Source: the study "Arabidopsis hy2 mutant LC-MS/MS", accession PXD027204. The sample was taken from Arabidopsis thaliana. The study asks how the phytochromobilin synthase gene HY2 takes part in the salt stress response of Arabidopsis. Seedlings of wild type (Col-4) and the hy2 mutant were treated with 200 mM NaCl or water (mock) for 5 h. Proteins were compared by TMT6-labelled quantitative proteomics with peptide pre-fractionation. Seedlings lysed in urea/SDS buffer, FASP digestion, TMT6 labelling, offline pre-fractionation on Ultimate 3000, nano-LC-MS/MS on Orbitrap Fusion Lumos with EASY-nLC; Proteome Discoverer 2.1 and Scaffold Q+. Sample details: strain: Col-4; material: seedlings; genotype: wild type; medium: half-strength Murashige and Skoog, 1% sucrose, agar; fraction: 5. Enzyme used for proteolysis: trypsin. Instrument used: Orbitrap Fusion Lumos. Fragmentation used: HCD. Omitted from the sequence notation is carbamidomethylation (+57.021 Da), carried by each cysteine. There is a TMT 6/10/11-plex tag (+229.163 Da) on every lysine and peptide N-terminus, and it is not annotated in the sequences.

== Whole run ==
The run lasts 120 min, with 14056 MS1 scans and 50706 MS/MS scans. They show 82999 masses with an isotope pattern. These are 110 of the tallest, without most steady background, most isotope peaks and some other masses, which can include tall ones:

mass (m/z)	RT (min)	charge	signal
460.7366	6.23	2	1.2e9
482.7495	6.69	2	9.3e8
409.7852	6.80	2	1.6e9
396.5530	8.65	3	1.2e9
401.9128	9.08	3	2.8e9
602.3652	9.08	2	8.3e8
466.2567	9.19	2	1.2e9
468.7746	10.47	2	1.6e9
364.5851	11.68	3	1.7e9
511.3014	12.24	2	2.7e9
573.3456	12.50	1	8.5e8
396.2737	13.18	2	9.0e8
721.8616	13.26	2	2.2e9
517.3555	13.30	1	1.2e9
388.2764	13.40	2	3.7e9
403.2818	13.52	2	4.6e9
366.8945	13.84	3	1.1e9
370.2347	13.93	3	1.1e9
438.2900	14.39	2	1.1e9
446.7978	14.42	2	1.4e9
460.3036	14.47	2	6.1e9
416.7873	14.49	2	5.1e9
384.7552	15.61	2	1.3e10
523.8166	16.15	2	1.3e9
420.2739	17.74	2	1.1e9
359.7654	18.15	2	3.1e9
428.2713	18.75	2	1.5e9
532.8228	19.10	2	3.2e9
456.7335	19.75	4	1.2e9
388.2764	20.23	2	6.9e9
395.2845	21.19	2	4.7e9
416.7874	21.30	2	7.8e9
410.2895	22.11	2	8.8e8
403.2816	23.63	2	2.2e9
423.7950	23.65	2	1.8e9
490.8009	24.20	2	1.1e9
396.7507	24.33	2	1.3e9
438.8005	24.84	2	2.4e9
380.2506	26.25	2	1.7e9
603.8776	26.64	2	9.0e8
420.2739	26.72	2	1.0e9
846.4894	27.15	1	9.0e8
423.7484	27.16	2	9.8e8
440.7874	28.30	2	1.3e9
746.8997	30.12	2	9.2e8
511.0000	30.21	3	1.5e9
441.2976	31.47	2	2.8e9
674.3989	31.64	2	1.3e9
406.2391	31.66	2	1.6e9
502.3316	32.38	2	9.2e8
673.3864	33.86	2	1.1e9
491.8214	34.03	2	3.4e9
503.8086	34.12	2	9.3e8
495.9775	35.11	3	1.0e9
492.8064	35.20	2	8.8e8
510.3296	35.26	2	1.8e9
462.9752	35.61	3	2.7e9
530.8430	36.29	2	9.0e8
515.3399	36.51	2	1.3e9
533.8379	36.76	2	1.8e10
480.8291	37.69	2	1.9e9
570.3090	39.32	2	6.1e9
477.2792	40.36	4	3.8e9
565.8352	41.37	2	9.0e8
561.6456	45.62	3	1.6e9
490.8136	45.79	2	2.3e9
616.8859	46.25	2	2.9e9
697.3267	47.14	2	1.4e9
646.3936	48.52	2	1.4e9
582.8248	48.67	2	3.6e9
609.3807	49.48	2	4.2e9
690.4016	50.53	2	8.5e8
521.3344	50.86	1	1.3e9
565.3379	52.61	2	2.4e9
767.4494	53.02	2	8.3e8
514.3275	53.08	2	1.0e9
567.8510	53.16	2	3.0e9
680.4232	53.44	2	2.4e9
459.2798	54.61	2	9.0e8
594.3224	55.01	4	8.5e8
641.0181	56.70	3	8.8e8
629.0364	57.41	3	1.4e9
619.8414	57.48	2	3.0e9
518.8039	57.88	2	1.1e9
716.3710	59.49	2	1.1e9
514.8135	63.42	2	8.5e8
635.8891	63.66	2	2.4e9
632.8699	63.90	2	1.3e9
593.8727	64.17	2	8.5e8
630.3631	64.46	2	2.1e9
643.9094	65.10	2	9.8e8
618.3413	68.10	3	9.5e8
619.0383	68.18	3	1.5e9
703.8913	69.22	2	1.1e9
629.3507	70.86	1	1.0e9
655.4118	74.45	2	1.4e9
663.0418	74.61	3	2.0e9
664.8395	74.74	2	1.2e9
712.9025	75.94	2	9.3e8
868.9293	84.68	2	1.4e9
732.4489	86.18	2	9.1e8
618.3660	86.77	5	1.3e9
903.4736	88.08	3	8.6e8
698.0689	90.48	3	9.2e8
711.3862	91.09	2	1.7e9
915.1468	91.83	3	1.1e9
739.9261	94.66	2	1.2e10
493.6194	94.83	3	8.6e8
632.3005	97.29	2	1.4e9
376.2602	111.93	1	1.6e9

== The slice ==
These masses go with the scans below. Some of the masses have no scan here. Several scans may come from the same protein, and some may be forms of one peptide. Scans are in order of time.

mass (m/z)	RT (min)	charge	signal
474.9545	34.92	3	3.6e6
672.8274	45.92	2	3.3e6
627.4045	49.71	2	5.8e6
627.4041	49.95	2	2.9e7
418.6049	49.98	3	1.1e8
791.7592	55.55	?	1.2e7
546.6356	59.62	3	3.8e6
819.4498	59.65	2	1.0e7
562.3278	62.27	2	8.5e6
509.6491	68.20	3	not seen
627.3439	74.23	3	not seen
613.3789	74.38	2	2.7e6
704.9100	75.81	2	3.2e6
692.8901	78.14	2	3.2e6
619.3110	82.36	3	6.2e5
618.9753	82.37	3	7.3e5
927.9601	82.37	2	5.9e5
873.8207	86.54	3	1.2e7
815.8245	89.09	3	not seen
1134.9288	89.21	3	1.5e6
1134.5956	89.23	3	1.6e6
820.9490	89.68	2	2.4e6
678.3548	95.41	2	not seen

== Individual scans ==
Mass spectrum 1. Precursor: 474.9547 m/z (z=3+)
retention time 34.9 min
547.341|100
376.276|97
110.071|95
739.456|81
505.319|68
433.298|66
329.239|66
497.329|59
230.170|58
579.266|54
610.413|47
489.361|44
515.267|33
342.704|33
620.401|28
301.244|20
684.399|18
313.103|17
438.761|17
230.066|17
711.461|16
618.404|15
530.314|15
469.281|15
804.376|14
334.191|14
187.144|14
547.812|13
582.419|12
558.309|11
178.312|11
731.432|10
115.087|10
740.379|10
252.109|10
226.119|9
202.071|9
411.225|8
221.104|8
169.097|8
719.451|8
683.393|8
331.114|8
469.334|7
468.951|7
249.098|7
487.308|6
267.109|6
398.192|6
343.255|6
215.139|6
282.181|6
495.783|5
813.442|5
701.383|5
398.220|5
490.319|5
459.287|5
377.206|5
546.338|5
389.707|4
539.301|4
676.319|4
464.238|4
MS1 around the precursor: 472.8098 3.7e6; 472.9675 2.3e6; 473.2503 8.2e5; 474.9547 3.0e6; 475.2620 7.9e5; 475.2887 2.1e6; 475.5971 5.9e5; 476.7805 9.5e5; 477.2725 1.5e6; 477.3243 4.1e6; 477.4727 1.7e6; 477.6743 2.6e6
Peptide call: VPALEHNGK (99%)
Annotated peaks: imm(H) (110.071), internal PA (169.097), tag ion (230.170), internal EH-H2O (249.098), internal HN (252.109), internal EH (267.109), internal PAL (282.181), a1 (301.244), b1 (329.239), y4-NH3++ (334.191), y4++ (342.704), y1 (376.276), y5-H2O++ (398.220), internal PALE (411.225), y2 (433.298), b6++ (438.761), precursor-H2O+++ (468.951), precursor-NH3+++ (469.281), a3 (469.334), b7++ (495.783), b3 (497.329), y3-NH3 (530.314), y8-NH3++ (539.301), y3 (547.341), y8++ (547.812), a4 (582.419), b4 (610.413), y4 (684.399), a5 (711.461), b5 (739.456), y5 (813.442)

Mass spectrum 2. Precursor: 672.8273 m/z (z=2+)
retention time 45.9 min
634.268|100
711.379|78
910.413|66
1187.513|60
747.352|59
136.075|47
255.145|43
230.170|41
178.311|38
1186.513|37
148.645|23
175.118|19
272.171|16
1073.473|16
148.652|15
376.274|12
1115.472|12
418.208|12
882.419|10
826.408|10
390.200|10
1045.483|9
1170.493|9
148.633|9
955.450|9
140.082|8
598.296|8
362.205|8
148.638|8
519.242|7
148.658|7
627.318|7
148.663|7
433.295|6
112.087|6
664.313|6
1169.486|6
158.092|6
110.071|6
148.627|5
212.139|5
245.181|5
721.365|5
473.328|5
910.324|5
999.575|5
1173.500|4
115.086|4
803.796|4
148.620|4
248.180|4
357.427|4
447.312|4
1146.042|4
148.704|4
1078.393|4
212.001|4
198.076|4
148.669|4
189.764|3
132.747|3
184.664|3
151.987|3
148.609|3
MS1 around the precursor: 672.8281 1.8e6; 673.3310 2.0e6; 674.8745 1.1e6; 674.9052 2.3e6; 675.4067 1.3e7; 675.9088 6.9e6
Peptide call: CEDIYYPR (99%)
Annotated peaks: imm(R-NH3) (112.087), imm(Y) (136.075), y1-NH3 (158.092), y1 (175.118), tag ion (230.170), y2-NH3 (255.145), y2 (272.171), a1 (362.205), b1 (390.200), y3-NH3 (418.208), b2 (519.242), y4 (598.296), b3 (634.268), precursor-NH3++ (664.313), y5 (711.379), b4 (747.352), y6 (826.408), a5 (882.419), b5 (910.413), y7 (955.450), a6 (1045.483), b6 (1073.473)

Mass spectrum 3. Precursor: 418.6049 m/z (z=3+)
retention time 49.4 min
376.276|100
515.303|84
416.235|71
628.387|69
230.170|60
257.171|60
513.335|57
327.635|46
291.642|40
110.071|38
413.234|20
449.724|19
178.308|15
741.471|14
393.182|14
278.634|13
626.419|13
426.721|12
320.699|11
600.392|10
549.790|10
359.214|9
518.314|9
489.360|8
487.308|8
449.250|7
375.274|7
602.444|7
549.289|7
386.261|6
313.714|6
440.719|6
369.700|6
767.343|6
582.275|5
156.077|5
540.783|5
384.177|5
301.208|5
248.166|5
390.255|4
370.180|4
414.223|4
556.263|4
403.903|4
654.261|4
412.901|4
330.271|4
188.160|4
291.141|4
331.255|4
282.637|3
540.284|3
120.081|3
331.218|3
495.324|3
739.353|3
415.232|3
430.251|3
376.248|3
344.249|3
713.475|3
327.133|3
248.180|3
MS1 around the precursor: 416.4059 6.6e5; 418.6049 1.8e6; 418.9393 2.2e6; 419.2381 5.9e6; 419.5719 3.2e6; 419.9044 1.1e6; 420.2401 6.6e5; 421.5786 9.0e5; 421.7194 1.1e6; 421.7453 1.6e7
Peptide call: ADVLLHK (95%)
Annotated peaks: imm(H) (110.071), tag ion (230.170), y2++ (257.171), b1 (301.208), y3++ (313.714), y1 (376.276), b2 (416.235), a3 (487.308), y2-H2O (495.324), y2 (513.335), b3 (515.303), a4 (600.392), y3 (626.419), b4 (628.387), a5 (713.475), b5 (741.471)

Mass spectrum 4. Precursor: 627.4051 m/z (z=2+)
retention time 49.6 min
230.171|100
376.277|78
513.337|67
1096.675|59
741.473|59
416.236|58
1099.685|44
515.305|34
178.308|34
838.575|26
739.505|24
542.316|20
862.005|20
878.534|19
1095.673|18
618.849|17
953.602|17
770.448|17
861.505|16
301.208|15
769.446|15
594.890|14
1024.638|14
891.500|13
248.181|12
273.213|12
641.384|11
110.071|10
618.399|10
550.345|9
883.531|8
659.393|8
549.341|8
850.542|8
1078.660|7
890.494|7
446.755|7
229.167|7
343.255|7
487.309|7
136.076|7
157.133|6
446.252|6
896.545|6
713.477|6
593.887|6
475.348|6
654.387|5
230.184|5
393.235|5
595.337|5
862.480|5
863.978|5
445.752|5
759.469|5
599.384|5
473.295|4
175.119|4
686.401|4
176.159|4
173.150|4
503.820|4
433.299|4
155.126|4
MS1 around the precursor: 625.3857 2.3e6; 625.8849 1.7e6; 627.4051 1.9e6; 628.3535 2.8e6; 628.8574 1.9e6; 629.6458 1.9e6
The same neutral mass as scan 3, in a different charge state and at about the same time. Recurring here: that scan's b1, b2, b3, b5, y1 and y2.
Peptide call: ADVLLHK (95%)
Annotated peaks: imm(H) (110.071), tag ion (230.171), a1 (273.213), b1 (301.208), y1 (376.277), b2 (416.236), a3 (487.309), y2 (513.337), b3 (515.305), precursor-H2O++ (618.399), a5 (713.477), y4 (739.505), b5 (741.473), y5 (838.575), a6 (850.542), b6 (878.534), y6 (953.602)

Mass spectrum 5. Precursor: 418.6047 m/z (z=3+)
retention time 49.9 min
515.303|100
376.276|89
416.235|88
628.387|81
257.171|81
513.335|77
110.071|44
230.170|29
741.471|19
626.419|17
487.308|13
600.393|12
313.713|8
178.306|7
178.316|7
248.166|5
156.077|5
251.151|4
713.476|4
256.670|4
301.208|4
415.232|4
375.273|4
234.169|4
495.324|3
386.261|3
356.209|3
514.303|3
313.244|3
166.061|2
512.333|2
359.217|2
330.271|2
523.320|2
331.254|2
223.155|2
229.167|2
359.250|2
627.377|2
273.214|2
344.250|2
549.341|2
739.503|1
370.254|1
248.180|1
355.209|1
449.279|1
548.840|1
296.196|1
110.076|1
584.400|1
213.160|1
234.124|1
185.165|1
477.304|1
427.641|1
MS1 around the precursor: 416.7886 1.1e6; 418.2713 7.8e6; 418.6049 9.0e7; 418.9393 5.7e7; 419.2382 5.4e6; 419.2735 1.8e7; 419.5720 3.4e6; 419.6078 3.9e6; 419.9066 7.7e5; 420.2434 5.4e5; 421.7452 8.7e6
Same precursor as scan 3. Recurring here: scan 3's b3, b4, b5, y1, y2, y2++, y3 and y3++.
Peptide call: ADVLLHK (99%)
Annotated peaks: imm(H) (110.071), internal VL-CO (185.165), internal VL (213.160), internal LH-CO (223.155), tag ion (230.170), internal LH (251.151), y2++ (257.171), a1 (273.214), b1 (301.208), y3++ (313.713), y1-NH3 (359.250), y4++ (370.254), y1 (376.276), b2 (416.235), y6++ (477.304), a3 (487.308), y2-H2O (495.324), y2 (513.335), b3 (515.303), a4 (600.393), y3 (626.419), b4 (628.387), a5 (713.476), y4 (739.503), b5 (741.471)

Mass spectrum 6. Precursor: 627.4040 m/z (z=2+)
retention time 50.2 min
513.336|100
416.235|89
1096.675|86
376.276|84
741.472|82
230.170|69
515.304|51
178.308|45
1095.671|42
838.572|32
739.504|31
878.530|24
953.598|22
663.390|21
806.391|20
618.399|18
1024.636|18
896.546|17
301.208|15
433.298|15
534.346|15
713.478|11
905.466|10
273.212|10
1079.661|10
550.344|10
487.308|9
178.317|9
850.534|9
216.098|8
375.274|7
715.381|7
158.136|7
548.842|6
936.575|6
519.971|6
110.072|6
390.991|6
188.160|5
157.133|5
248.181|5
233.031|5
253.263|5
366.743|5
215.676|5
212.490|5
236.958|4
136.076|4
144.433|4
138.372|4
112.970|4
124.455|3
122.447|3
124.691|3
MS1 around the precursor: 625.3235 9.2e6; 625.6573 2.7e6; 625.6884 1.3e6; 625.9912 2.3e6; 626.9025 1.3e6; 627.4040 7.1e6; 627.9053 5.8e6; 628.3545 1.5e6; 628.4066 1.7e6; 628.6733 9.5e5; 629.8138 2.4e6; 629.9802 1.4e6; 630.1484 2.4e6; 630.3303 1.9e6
The same neutral mass as scan 3, at another charge. Recurring here: scan 3's b1, b2, b3, b5, y1 and y2.
Peptide call: ADVLLHK (98%)
Annotated peaks: imm(H) (110.072), tag ion (230.170), a1 (273.212), b1 (301.208), y1 (376.276), b2 (416.235), a3 (487.308), y2 (513.336), b3 (515.304), precursor-H2O++ (618.399), a5 (713.478), y4 (739.504), b5 (741.472), y5 (838.572), a6 (850.534), b6 (878.530), y6-NH3 (936.575), y6 (953.598)

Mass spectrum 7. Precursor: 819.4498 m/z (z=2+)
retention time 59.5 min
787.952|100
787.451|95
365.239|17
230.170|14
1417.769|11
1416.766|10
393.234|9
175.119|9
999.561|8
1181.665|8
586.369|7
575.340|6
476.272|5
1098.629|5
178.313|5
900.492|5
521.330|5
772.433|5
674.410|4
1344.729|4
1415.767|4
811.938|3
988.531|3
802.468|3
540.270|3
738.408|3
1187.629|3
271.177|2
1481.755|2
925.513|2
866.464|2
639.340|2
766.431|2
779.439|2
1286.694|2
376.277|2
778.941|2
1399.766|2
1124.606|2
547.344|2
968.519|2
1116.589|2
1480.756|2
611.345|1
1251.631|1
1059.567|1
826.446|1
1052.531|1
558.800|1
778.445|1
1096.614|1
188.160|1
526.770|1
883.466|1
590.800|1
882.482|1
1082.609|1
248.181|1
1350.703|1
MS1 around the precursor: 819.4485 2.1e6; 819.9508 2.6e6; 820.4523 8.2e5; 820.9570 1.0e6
Peptide call: YM[Oxidation]VVQGEAGAVIR (99%)
Annotated peaks: y1 (175.119), tag ion (230.170), y2-NH3 (271.177), a1 (365.239), b1 (393.234), b2-CH4SO (476.272), b2 (540.270), b3-CH4SO (575.340), y6 (586.369), a3 (611.345), b3 (639.340), b4-CH4SO (674.410), b4 (738.408), y8 (772.433), precursor-CH4SO++ (787.451), precursor-CH4SO++ iso1 (787.952), b5-CH4SO (802.468), b5 (866.464), y9-H2O (882.482), y9-NH3 (883.466), y9 (900.492), b7-CH4SO (988.531), y10 (999.561), b7 (1052.531), b8-CH4SO (1059.567), y11 (1098.629), b9-CH4SO (1116.589), y12-CH4SO (1181.665), b10-CH4SO (1187.629), b10 (1251.631), b11-CH4SO (1286.694), b11 (1350.703)

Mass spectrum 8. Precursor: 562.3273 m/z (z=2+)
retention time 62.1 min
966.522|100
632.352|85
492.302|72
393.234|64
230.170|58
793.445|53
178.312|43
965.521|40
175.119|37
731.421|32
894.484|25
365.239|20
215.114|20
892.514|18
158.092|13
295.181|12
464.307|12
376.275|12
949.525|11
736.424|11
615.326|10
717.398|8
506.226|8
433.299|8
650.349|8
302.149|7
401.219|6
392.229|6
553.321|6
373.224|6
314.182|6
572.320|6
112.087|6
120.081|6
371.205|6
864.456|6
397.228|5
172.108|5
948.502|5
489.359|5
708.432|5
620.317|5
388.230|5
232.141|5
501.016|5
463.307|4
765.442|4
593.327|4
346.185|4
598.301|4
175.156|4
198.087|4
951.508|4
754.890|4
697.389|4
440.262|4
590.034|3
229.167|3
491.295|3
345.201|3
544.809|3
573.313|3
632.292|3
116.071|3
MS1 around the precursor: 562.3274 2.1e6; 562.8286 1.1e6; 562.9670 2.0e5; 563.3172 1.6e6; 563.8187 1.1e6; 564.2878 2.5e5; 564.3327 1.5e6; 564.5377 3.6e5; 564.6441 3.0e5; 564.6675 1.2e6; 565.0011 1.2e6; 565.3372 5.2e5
Peptide call: YVPFGVGR (99%)
Annotated peaks: imm(R-NH3) (112.087), imm(F) (120.081), y1-NH3 (158.092), y1 (175.119), y2-NH3 (215.114), tag ion (230.170), y2 (232.141), internal PFG (302.149), y3-NH3 (314.182), a1 (365.239), y4-NH3 (371.205), y4 (388.230), b1 (393.234), internal VPFG (401.219), a2 (464.307), b2 (492.302), precursor-H2O++ (553.321), y6-NH3 (615.326), y6 (632.352), a4 (708.432), y7 (731.421), b4 (736.424), b5 (793.445), b6 (892.514)

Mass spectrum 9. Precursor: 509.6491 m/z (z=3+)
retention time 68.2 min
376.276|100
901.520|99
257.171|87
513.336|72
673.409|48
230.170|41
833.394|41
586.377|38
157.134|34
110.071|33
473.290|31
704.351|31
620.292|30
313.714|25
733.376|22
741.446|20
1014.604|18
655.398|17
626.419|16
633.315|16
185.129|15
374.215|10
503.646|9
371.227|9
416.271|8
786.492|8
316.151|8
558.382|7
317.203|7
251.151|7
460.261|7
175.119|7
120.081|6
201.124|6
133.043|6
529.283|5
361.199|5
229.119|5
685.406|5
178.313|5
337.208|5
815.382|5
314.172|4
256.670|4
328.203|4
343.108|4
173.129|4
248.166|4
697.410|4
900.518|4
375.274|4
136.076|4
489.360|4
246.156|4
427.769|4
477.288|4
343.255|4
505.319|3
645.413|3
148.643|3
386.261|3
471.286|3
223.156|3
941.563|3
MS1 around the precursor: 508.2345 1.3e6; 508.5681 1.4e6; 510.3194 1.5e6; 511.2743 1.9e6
Peptide call: SVGLSLDLHK (99%)
Annotated peaks: imm(H) (110.071), internal LS-CO (173.129), internal LS (201.124), internal LH-CO (223.156), internal LD (229.119), tag ion (230.170), internal LH (251.151), y2++ (257.171), y3++ (313.714), internal SLD (316.151), b1 (317.203), y4++ (371.227), y1 (376.276), b2 (416.271), y5++ (427.769), y6++ (471.286), b3 (473.290), precursor-H2O+++ (503.646), y2 (513.336), a4 (558.382), b4 (586.377), y3 (626.419), a5 (645.413), b5-H2O (655.398), b5 (673.409), y4 (741.446), b6 (786.492), b7 (901.520), y6 (941.563), b8 (1014.604)

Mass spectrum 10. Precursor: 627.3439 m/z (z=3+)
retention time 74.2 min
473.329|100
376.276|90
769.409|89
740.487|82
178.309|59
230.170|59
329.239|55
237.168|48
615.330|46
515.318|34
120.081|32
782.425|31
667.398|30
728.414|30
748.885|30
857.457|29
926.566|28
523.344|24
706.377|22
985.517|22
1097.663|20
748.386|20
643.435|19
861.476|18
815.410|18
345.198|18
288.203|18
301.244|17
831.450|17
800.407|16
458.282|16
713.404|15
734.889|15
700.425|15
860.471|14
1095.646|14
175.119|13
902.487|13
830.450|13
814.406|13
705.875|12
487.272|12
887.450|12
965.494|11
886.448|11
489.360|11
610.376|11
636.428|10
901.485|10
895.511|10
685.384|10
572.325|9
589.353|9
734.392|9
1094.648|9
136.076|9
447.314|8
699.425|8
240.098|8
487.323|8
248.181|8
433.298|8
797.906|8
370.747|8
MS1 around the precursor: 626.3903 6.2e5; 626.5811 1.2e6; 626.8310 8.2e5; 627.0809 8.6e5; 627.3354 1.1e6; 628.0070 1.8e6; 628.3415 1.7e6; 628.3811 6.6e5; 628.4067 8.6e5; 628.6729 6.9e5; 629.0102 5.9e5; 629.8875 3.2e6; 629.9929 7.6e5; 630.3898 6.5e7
Peptide call: QEQLEQLDGSFK (99%)
Annotated peaks: imm(F) (120.081), tag ion (230.170), y1 (376.276), b2 (487.272), y2 (523.344), y3 (610.376), b3 (615.330), y4 (667.398), b4 (728.414), y5 (782.425), b5 (857.457), y6 (895.511), b6 (985.517)

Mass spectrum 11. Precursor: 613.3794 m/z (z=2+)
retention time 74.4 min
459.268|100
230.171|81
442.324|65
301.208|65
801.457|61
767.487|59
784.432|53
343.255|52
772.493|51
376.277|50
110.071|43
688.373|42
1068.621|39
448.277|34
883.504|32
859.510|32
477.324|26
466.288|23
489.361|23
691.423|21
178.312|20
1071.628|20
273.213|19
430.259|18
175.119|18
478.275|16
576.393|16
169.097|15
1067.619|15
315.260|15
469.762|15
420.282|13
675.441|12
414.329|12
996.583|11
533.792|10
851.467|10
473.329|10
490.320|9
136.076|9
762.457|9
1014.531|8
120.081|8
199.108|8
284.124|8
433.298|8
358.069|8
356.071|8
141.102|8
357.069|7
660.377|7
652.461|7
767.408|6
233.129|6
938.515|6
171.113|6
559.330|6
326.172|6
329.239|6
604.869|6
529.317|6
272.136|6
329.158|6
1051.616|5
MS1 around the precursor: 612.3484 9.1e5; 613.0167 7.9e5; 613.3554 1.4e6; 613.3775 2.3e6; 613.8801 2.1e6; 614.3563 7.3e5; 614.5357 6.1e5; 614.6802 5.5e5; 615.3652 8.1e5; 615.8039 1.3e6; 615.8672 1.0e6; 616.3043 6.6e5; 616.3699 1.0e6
Peptide call: LVPLDLGNR (99%)
Annotated peaks: y1 (175.119), tag ion (230.171), y2-NH3 (272.136), a1 (315.260), internal PLD (326.172), y3-NH3 (329.158), b1 (343.255), a2 (414.329), b2 (442.324), y4 (459.268), precursor-NH3++ (604.869), b4 (652.461), y7-NH3 (767.408), b5 (767.487), y7 (784.432), y8 (883.504)

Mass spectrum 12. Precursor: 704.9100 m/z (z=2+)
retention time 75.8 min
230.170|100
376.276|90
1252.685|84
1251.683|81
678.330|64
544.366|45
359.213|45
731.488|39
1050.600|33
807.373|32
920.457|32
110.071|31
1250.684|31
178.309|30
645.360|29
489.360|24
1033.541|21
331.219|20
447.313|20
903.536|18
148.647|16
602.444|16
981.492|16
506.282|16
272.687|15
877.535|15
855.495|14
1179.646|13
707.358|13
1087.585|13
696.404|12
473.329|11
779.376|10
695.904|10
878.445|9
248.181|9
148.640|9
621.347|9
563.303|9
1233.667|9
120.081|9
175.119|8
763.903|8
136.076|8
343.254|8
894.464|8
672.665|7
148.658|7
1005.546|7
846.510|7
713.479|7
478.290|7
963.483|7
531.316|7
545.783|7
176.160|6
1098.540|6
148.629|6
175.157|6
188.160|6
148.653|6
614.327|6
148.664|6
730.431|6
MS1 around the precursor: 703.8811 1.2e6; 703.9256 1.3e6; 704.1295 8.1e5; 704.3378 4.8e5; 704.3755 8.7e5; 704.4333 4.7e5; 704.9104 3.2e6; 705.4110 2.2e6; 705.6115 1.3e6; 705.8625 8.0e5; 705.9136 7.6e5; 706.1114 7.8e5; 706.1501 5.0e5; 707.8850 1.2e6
Peptide call: EFGDELLK (99%)
Annotated peaks: imm(F) (120.081), tag ion (230.170), a1 (331.219), b1 (359.213), y1 (376.276), a2 (478.290), y2 (489.360), b2 (506.282), b3 (563.303), y3 (602.444), b4 (678.330), precursor-H2O++ (695.904), precursor-H2O++ iso1 (696.404), y4-H2O (713.479), y4 (731.488), a5 (779.376), b5 (807.373), y5 (846.510), y6 (903.536), b6 (920.457), a7 (1005.546), b7 (1033.541), y7 (1050.600)

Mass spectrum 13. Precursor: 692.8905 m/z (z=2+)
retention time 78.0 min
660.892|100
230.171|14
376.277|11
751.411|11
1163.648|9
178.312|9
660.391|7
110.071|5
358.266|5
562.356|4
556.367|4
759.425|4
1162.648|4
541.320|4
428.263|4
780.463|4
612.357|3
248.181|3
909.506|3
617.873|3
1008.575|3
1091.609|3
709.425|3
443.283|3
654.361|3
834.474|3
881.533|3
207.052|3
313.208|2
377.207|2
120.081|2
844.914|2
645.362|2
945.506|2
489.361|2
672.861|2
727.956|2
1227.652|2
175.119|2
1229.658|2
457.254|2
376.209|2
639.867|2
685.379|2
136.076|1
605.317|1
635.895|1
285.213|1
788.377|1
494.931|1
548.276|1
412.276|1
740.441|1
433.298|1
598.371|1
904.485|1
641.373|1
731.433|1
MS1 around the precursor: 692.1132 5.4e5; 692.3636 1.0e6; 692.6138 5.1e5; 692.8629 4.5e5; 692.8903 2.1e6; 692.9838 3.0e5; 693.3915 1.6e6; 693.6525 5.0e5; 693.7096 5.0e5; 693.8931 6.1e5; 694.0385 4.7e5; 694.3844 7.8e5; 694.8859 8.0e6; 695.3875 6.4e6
Peptide call: M[Oxidation]VEAFWK (90%)
Annotated peaks: imm(F) (120.081), tag ion (230.171), y1-H2O (358.266), y1 (376.277), b1 (377.207), b2-CH4SO (412.276), b3-CH4SO (541.320), y2 (562.356), b3 (605.317), b4-CH4SO (612.357), precursor-CH4SO++ (660.892), y3 (709.425), b5-CH4SO (759.425), y4 (780.463), y5 (909.506), b6-CH4SO (945.506), y6 (1008.575)

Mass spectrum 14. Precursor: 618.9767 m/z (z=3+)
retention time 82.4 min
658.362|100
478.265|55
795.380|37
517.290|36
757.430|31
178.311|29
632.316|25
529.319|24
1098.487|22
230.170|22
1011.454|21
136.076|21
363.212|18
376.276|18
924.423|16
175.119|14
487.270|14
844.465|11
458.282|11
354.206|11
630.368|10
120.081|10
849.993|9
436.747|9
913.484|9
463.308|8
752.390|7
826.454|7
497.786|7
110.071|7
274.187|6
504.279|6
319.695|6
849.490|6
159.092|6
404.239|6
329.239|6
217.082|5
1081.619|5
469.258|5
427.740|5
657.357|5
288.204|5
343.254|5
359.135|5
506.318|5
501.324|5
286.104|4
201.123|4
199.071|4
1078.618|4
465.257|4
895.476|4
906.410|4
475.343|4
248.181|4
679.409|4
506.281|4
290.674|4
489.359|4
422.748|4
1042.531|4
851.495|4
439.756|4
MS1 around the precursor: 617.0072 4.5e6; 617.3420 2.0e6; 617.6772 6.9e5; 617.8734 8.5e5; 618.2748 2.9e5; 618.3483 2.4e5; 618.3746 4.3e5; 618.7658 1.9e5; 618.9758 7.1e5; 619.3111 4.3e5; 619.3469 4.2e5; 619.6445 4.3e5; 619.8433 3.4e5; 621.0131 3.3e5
Peptide call: VEAEVSSEYDGWVR (99%)
Annotated peaks: imm(Y) (136.076), imm(W) (159.092), y1 (175.119), internal SE-H2O (199.071), internal SE (217.082), tag ion (230.170), y2 (274.187), b1 (329.239), internal DGW (359.135), b2 (458.282), a3 (501.324), y4 (517.290), b3 (529.319), a4 (630.368), y5 (632.316), b4 (658.362), b5 (757.430), y6 (795.380), b6-H2O (826.454), b6 (844.465), y7-H2O (906.410), b7-H2O (913.484), y7 (924.423), y8 (1011.454), b8-H2O (1042.531), y9 (1098.487)

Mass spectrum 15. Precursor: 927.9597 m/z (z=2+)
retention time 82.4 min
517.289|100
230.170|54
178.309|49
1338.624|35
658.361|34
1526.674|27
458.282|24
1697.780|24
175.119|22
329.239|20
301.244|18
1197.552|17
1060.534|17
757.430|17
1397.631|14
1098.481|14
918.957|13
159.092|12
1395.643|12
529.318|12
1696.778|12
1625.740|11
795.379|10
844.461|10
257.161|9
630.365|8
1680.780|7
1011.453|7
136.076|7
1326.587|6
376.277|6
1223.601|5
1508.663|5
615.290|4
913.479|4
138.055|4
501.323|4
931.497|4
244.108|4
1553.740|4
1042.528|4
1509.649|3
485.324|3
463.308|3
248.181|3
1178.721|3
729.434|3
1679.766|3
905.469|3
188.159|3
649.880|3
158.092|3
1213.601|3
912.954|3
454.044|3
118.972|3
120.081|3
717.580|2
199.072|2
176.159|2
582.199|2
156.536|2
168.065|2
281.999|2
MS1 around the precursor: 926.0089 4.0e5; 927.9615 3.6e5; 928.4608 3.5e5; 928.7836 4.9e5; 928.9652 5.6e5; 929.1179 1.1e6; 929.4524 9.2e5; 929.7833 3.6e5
The same neutral mass as scan 14, in a different charge state and at about the same time. The peaks in common include scan 14's b4, b5, b6, y1, y4, y6, y8 and y9.
Peptide call: VEAEVSSEYDGWVR (99%)
Annotated peaks: imm(Y) (136.076), y1-NH3 (158.092), imm(W) (159.092), y1 (175.119), tag ion (230.170), internal GW (244.108), y2-NH3 (257.161), a1 (301.244), b1 (329.239), b2 (458.282), a3 (501.323), y4 (517.289), b3 (529.318), y5-NH3 (615.290), a4 (630.365), b4 (658.361), a5 (729.434), b5 (757.430), y6 (795.379), b6 (844.461), b7-H2O (913.479), precursor-H2O++ (918.957), b7 (931.497), y8 (1011.453), b8-H2O (1042.528), b8 (1060.534), y9 (1098.481), y10 (1197.552), b9 (1223.601), y11 (1326.587), b10 (1338.624), b11 (1395.643), y12 (1397.631), y13-H2O (1508.663), y13-NH3 (1509.649), y13 (1526.674), b13 (1680.780)

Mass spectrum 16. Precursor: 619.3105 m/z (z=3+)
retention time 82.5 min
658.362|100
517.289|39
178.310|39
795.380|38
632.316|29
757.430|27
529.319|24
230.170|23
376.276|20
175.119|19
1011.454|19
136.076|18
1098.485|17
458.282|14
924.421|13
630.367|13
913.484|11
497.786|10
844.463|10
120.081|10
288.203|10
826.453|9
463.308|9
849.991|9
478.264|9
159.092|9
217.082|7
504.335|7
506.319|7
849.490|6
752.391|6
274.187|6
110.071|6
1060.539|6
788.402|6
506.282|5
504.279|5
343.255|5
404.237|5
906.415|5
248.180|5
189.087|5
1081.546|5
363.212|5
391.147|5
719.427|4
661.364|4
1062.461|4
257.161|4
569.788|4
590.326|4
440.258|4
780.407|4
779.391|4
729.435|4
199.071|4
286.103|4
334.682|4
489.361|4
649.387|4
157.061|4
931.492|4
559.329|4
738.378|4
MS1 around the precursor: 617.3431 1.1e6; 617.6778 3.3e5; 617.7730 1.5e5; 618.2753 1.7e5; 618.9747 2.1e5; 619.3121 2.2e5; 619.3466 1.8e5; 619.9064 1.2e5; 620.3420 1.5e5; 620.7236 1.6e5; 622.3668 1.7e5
Peptide call: VEAEVSSEYDGWVR with an M+1 precursor (99%)
Annotated peaks: imm(Y) (136.076), imm(W) (159.092), y1 (175.119), internal SE-CO (189.087), internal SE-H2O (199.071), internal SE (217.082), tag ion (230.170), y2-NH3 (257.161), y2 (274.187), b2 (458.282), y4 (517.289), b3 (529.319), a4 (630.367), y5 (632.316), b4 (658.362), a5 (729.435), b5 (757.430), y6 (795.380), b6-H2O (826.453), b6 (844.463), y7-H2O (906.415), b7-H2O (913.484), y7 (924.421), b7 (931.492), y8 (1011.454), b8 (1060.539), y9 (1098.485)

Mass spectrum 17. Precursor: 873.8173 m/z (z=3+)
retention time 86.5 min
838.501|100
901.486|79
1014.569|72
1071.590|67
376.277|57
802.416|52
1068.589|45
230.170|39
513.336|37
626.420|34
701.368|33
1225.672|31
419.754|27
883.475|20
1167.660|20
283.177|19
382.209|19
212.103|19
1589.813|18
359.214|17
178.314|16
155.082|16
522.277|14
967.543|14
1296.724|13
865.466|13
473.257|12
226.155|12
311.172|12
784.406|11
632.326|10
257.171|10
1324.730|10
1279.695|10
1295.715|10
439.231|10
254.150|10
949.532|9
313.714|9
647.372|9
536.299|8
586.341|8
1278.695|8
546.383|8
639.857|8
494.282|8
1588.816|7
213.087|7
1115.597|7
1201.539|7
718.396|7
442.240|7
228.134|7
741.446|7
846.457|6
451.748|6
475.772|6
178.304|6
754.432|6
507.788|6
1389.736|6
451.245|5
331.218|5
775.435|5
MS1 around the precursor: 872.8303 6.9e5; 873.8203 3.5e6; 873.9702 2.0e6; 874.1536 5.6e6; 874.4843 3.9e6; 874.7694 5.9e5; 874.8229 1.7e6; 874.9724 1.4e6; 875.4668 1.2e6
Peptide call: NELDTVLGPGVQVTEPDLHK (50%); or NEIDTVLGPGVQVTEPDLHK (50%)
Annotated peaks, assuming the first: internal GP (155.082), internal GPG (212.103), internal PD (213.087), internal VQ (228.134), tag ion (230.170), internal PGV (254.150), y2++ (257.171), internal GPGV (311.172), y3++ (313.714), y1 (376.277), internal PGVQ (382.209), y5++ (419.754), b2 (473.257), y2 (513.336), b3 (586.341), y3 (626.420), b4 (701.368), y4 (741.446), b5-H2O (784.406), b5 (802.416), y5 (838.501), b6-H2O (883.475), b6 (901.486), y6-H2O (949.532), y6 (967.543), b7 (1014.569), y7 (1068.589), b8 (1071.590), y8 (1167.660), b10 (1225.672), y9-NH3 (1278.695), y9-NH3 iso1 (1279.695), y9 (1295.715), y9 iso1 (1296.724), b11 (1324.730)

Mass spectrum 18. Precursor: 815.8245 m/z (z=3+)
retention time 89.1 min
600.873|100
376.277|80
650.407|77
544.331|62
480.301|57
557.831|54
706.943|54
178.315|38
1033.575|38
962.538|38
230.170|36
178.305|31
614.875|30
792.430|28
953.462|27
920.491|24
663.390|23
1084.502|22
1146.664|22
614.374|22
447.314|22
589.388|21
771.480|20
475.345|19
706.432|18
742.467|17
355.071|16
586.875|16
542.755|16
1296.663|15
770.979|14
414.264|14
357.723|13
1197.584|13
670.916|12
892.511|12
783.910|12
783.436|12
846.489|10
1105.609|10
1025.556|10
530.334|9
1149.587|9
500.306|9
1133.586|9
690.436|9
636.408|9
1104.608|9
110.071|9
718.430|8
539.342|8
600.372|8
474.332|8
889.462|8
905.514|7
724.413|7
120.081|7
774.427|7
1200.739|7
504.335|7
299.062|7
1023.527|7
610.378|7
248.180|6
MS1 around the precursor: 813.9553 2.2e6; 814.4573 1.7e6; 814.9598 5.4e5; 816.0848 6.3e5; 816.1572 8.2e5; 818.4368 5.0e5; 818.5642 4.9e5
Peptide call: KLGSDQLVLAGLESEAK (99%)
Annotated peaks: tag ion (230.170), y1 (376.277), y2 (447.314), b5++ (480.301), b6++ (544.331), b7++ (600.873), b8++ (650.407), y4 (663.390), b9++ (706.943), b10++ (742.467), b11++ (770.979), b11++ iso1 (771.480), y5-H2O (774.427), y5 (792.430), y6 (905.514), y7 (962.538), y8 (1033.575), y9 (1146.664), b7 (1200.739)
Likely co-fragmented peptide: GVNPWIEVDGGVTPANAYK, charge 3, m/z 815.78; its peaks: b3 (500.306), y2 (539.342), y3 (610.378), b5 (783.436), y6 (892.511)

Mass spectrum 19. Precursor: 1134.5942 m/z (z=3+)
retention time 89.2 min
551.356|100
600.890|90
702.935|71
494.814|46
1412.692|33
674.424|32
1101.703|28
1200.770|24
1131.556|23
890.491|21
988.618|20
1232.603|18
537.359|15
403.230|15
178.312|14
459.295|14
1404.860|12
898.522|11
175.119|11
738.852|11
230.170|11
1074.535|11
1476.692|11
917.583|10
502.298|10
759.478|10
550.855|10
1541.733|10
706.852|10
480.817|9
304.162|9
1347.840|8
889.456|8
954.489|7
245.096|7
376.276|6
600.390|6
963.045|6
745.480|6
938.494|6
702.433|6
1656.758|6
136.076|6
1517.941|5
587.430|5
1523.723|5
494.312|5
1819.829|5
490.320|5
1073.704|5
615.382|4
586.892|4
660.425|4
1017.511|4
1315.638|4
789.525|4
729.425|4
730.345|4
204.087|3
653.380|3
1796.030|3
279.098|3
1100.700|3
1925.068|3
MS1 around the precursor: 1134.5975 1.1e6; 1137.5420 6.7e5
Peptide call: KTTQALVFGIYDEPM[Oxidation]TGGQCNLVVER with an M+1 precursor (95%)
Annotated peaks: imm(Y) (136.076), y1 (175.119), tag ion (230.170), internal PM[Oxidation] (245.096), internal YD (279.098), y2 (304.162), y3 (403.230), b4++ (459.295), b5++ (494.814), y4 (502.298), b6++ (551.356), b1 (587.430), b7++ (600.890), y5 (615.382), b8++ (674.424), b9++ (702.935), y13-CH4SO++ (706.852), y6 (729.425), y13++ (738.852), b10++ (759.478), b3 (789.525), y7 (889.456), b12++ (898.522), b4 (917.583), b13++ (963.045), b5 (988.618), y8 (1017.511), a6 (1073.704), y9 (1074.535), b6 (1101.703), y10 (1131.556), b7 (1200.770), y11 (1232.603), y12-CH4SO (1315.638), b8 (1347.840), b9 (1404.860), y13-CH4SO (1412.692), y13 (1476.692), b10 (1517.941), y14-CH4SO (1541.733), y15-CH4SO (1656.758), b12 (1796.030), y16-CH4SO (1819.829), b13 (1925.068)

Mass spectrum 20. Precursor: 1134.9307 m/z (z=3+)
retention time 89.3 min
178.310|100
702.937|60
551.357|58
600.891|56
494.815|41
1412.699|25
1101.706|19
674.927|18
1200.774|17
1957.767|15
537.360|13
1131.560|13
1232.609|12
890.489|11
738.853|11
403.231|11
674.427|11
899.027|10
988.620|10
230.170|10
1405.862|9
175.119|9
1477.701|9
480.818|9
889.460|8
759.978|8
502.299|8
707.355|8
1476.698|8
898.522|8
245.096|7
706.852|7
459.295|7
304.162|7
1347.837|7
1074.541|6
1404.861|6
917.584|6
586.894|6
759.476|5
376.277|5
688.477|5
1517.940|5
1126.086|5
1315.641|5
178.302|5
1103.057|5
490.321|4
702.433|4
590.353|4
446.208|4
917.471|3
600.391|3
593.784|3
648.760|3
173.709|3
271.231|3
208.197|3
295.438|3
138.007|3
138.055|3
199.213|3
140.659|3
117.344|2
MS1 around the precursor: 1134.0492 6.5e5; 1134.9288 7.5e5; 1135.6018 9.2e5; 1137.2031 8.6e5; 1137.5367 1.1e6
Peptide call: KTTQALVFGIYDEPM[Oxidation]TGGQCNLVVER with an M+2 precursor (98%)
Annotated peaks: y1 (175.119), tag ion (230.170), internal PM[Oxidation] (245.096), y2 (304.162), y3 (403.231), b4++ (459.295), b5++ (494.815), y4 (502.299), b6++ (551.357), b7++ (600.891), b8++ (674.427), b8++ iso1 (674.927), b2 (688.477), b9++ (702.937), y13-CH4SO++ (706.852), y13-CH4SO++ iso1 (707.355), y13++ (738.853), b10++ (759.476), b10++ iso1 (759.978), y7 (889.460), b12++ (898.522), b12++ iso1 (899.027), b4 (917.584), b5 (988.620), y9 (1074.541), b6 (1101.706), y10 (1131.560), b7 (1200.774), y11 (1232.609), y12-CH4SO (1315.641), b8 (1347.837), b9 (1404.861), b9 iso1 (1405.862), y13-CH4SO (1412.699), y13 (1476.698), y13 iso1 (1477.701), b10 (1517.940)

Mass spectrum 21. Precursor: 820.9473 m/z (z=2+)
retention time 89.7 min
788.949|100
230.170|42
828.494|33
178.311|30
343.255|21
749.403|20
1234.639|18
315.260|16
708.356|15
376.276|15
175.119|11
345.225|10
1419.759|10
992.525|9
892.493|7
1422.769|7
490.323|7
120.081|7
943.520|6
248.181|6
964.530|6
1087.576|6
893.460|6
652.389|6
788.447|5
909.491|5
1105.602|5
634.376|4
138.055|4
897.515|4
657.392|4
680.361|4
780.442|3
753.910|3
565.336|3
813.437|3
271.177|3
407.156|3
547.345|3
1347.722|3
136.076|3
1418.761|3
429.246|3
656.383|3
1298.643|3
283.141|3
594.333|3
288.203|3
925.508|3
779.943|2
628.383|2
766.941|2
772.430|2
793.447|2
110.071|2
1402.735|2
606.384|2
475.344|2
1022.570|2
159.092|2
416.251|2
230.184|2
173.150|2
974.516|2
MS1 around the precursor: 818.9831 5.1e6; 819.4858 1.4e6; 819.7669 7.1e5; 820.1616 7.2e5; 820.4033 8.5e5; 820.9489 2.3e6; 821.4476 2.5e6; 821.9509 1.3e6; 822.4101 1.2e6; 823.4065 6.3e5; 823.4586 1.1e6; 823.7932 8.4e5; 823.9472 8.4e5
Peptide call: IFGSDGSVITM[Oxidation]LR (99%)
Annotated peaks: imm(F) (120.081), y1 (175.119), tag ion (230.170), y2-NH3 (271.177), y2 (288.203), a1 (315.260), b1 (343.255), internal FGSD (407.156), b2 (490.323), b3 (547.345), a4 (606.384), b4 (634.376), b5 (749.403), precursor-CH4SO++ (788.949), y8-CH4SO (828.494), y8 (892.493), b7 (893.460), y9-CH4SO (943.520), a8 (964.530), b8-H2O (974.516), b8 (992.525), y11-CH4SO (1087.576), b9 (1105.602), y12-CH4SO (1234.639), y12 (1298.643)

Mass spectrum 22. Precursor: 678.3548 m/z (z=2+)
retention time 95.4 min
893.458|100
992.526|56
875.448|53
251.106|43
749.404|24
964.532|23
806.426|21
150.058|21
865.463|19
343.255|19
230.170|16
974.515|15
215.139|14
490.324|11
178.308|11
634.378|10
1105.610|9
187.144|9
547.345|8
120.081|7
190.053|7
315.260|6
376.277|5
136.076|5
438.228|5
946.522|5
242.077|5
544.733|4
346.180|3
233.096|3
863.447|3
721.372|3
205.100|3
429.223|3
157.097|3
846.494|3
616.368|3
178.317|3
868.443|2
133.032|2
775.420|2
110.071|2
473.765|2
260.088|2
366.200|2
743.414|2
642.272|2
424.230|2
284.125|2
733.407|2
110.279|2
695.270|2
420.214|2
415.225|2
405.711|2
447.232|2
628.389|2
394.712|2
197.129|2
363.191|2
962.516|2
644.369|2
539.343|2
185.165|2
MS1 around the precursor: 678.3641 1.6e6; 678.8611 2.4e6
Compared with scan 21, this peptide measures about 285.19 Da lighter. Shared peaks include that scan's b1, b2, b3, b4, b5, b7, b8 and b9.
Peptide call: IFGSDGSVITM (90%)
Annotated peaks: imm(F) (120.081), y1 (150.058), internal IT-CO (187.144), internal IT-H2O (197.129), internal IT (215.139), tag ion (230.170), y2-H2O (233.096), internal GSD-H2O (242.077), y2 (251.106), internal GSD (260.088), a1 (315.260), b1 (343.255), y3-H2O (346.180), b2 (490.324), b3 (547.345), b4-H2O (616.368), b4 (634.378), b5 (749.404), b6 (806.426), a7 (865.463), b7-H2O (875.448), b7 (893.458), a8 (964.532), b8-H2O (974.515), b8 (992.526), b9 (1105.610)

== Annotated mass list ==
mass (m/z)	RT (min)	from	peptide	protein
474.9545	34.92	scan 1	VPALEHNGK	GSTL3 (or a close relative)
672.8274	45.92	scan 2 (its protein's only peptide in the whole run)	CEDIYYPR	CKB4 (or a close relative) (rests on one peptide)
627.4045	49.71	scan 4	ADVLLHK	PBP1
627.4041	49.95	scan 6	ADVLLHK	PBP1
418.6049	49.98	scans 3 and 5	ADVLLHK	PBP1
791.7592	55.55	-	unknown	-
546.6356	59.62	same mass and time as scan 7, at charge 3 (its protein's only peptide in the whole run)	YM[Oxidation]VVQGEAGAVIR	PRF2 (rests on one peptide)
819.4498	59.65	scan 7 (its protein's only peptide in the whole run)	YM[Oxidation]VVQGEAGAVIR	PRF2 (rests on one peptide)
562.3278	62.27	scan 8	YVPFGVGR	CYP73A5
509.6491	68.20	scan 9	SVGLSLDLHK	HSK
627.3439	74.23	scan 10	QEQLEQLDGSFK	hypothetical protein (A0A7G2F7C9)
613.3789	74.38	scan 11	LVPLDLGNR	GSTL3
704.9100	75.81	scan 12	EFGDELLK	GSTL3
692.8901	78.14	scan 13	M[Oxidation]VEAFWK	HSK
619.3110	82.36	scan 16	VEAEVSSEYDGWVR with an M+1 precursor	hypothetical protein (A0A7G2F7C9)
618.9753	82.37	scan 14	VEAEVSSEYDGWVR	hypothetical protein (A0A7G2F7C9)
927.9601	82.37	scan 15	VEAEVSSEYDGWVR	hypothetical protein (A0A7G2F7C9)
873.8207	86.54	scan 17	NELDTVLGPGVQVTEPDLHK (I or L uncertain)	CYP73A5
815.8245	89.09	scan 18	KLGSDQLVLAGLESEAK	HSK
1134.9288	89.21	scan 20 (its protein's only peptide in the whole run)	KTTQALVFGIYDEPM[Oxidation]TGGQCNLVVER with an M+2 precursor	PRF2 (rests on one peptide)
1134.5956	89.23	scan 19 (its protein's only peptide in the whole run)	KTTQALVFGIYDEPM[Oxidation]TGGQCNLVVER with an M+1 precursor	PRF2 (rests on one peptide)
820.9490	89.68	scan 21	IFGSDGSVITM[Oxidation]LR	PBP1 (or a close relative)
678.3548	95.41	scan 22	IFGSDGSVITM	PBP1 (or a close relative)

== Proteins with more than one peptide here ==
- Scans 1, 11 and 12: 3 peptides of Glutathione S-transferase L3 (GSTL3, Q9LZ06). These scans cover residues 58-66, 80-88 and 118-125 of its 235 residues. 1 of the peptides could also come from a close relative.
- Scans 3, 4, 5, 6, 21 and 22: 3 peptides of PYK10-binding protein 1 (PBP1, O04314). These scans cover residues 235-247 and 282-288 of its 298 residues. 2 of the peptides could also come from a close relative.
- Scans 7, 19 and 20: 2 peptides of Profilin-2 (PRF2, Q42418). These scans cover residues 72-84 and 96-121 of its 131 residues.
- Scans 8 and 17: 2 peptides of Trans-cinnamate 4-monooxygenase (CYP73A5, P92994). These scans cover residues 334-353 and 437-444 of its 505 residues.
- Scans 9, 13 and 18: 3 peptides of Homoserine kinase (HSK, Q8L7R2). These scans cover residues 132-141, 170-186 and 338-344 of its 370 residues.
- Scans 10, 14, 15 and 16: 2 peptides of hypothetical protein (AT9943_LOCUS18402, A0A7G2F7C9). These scans cover residues 400-425 of its 608 residues.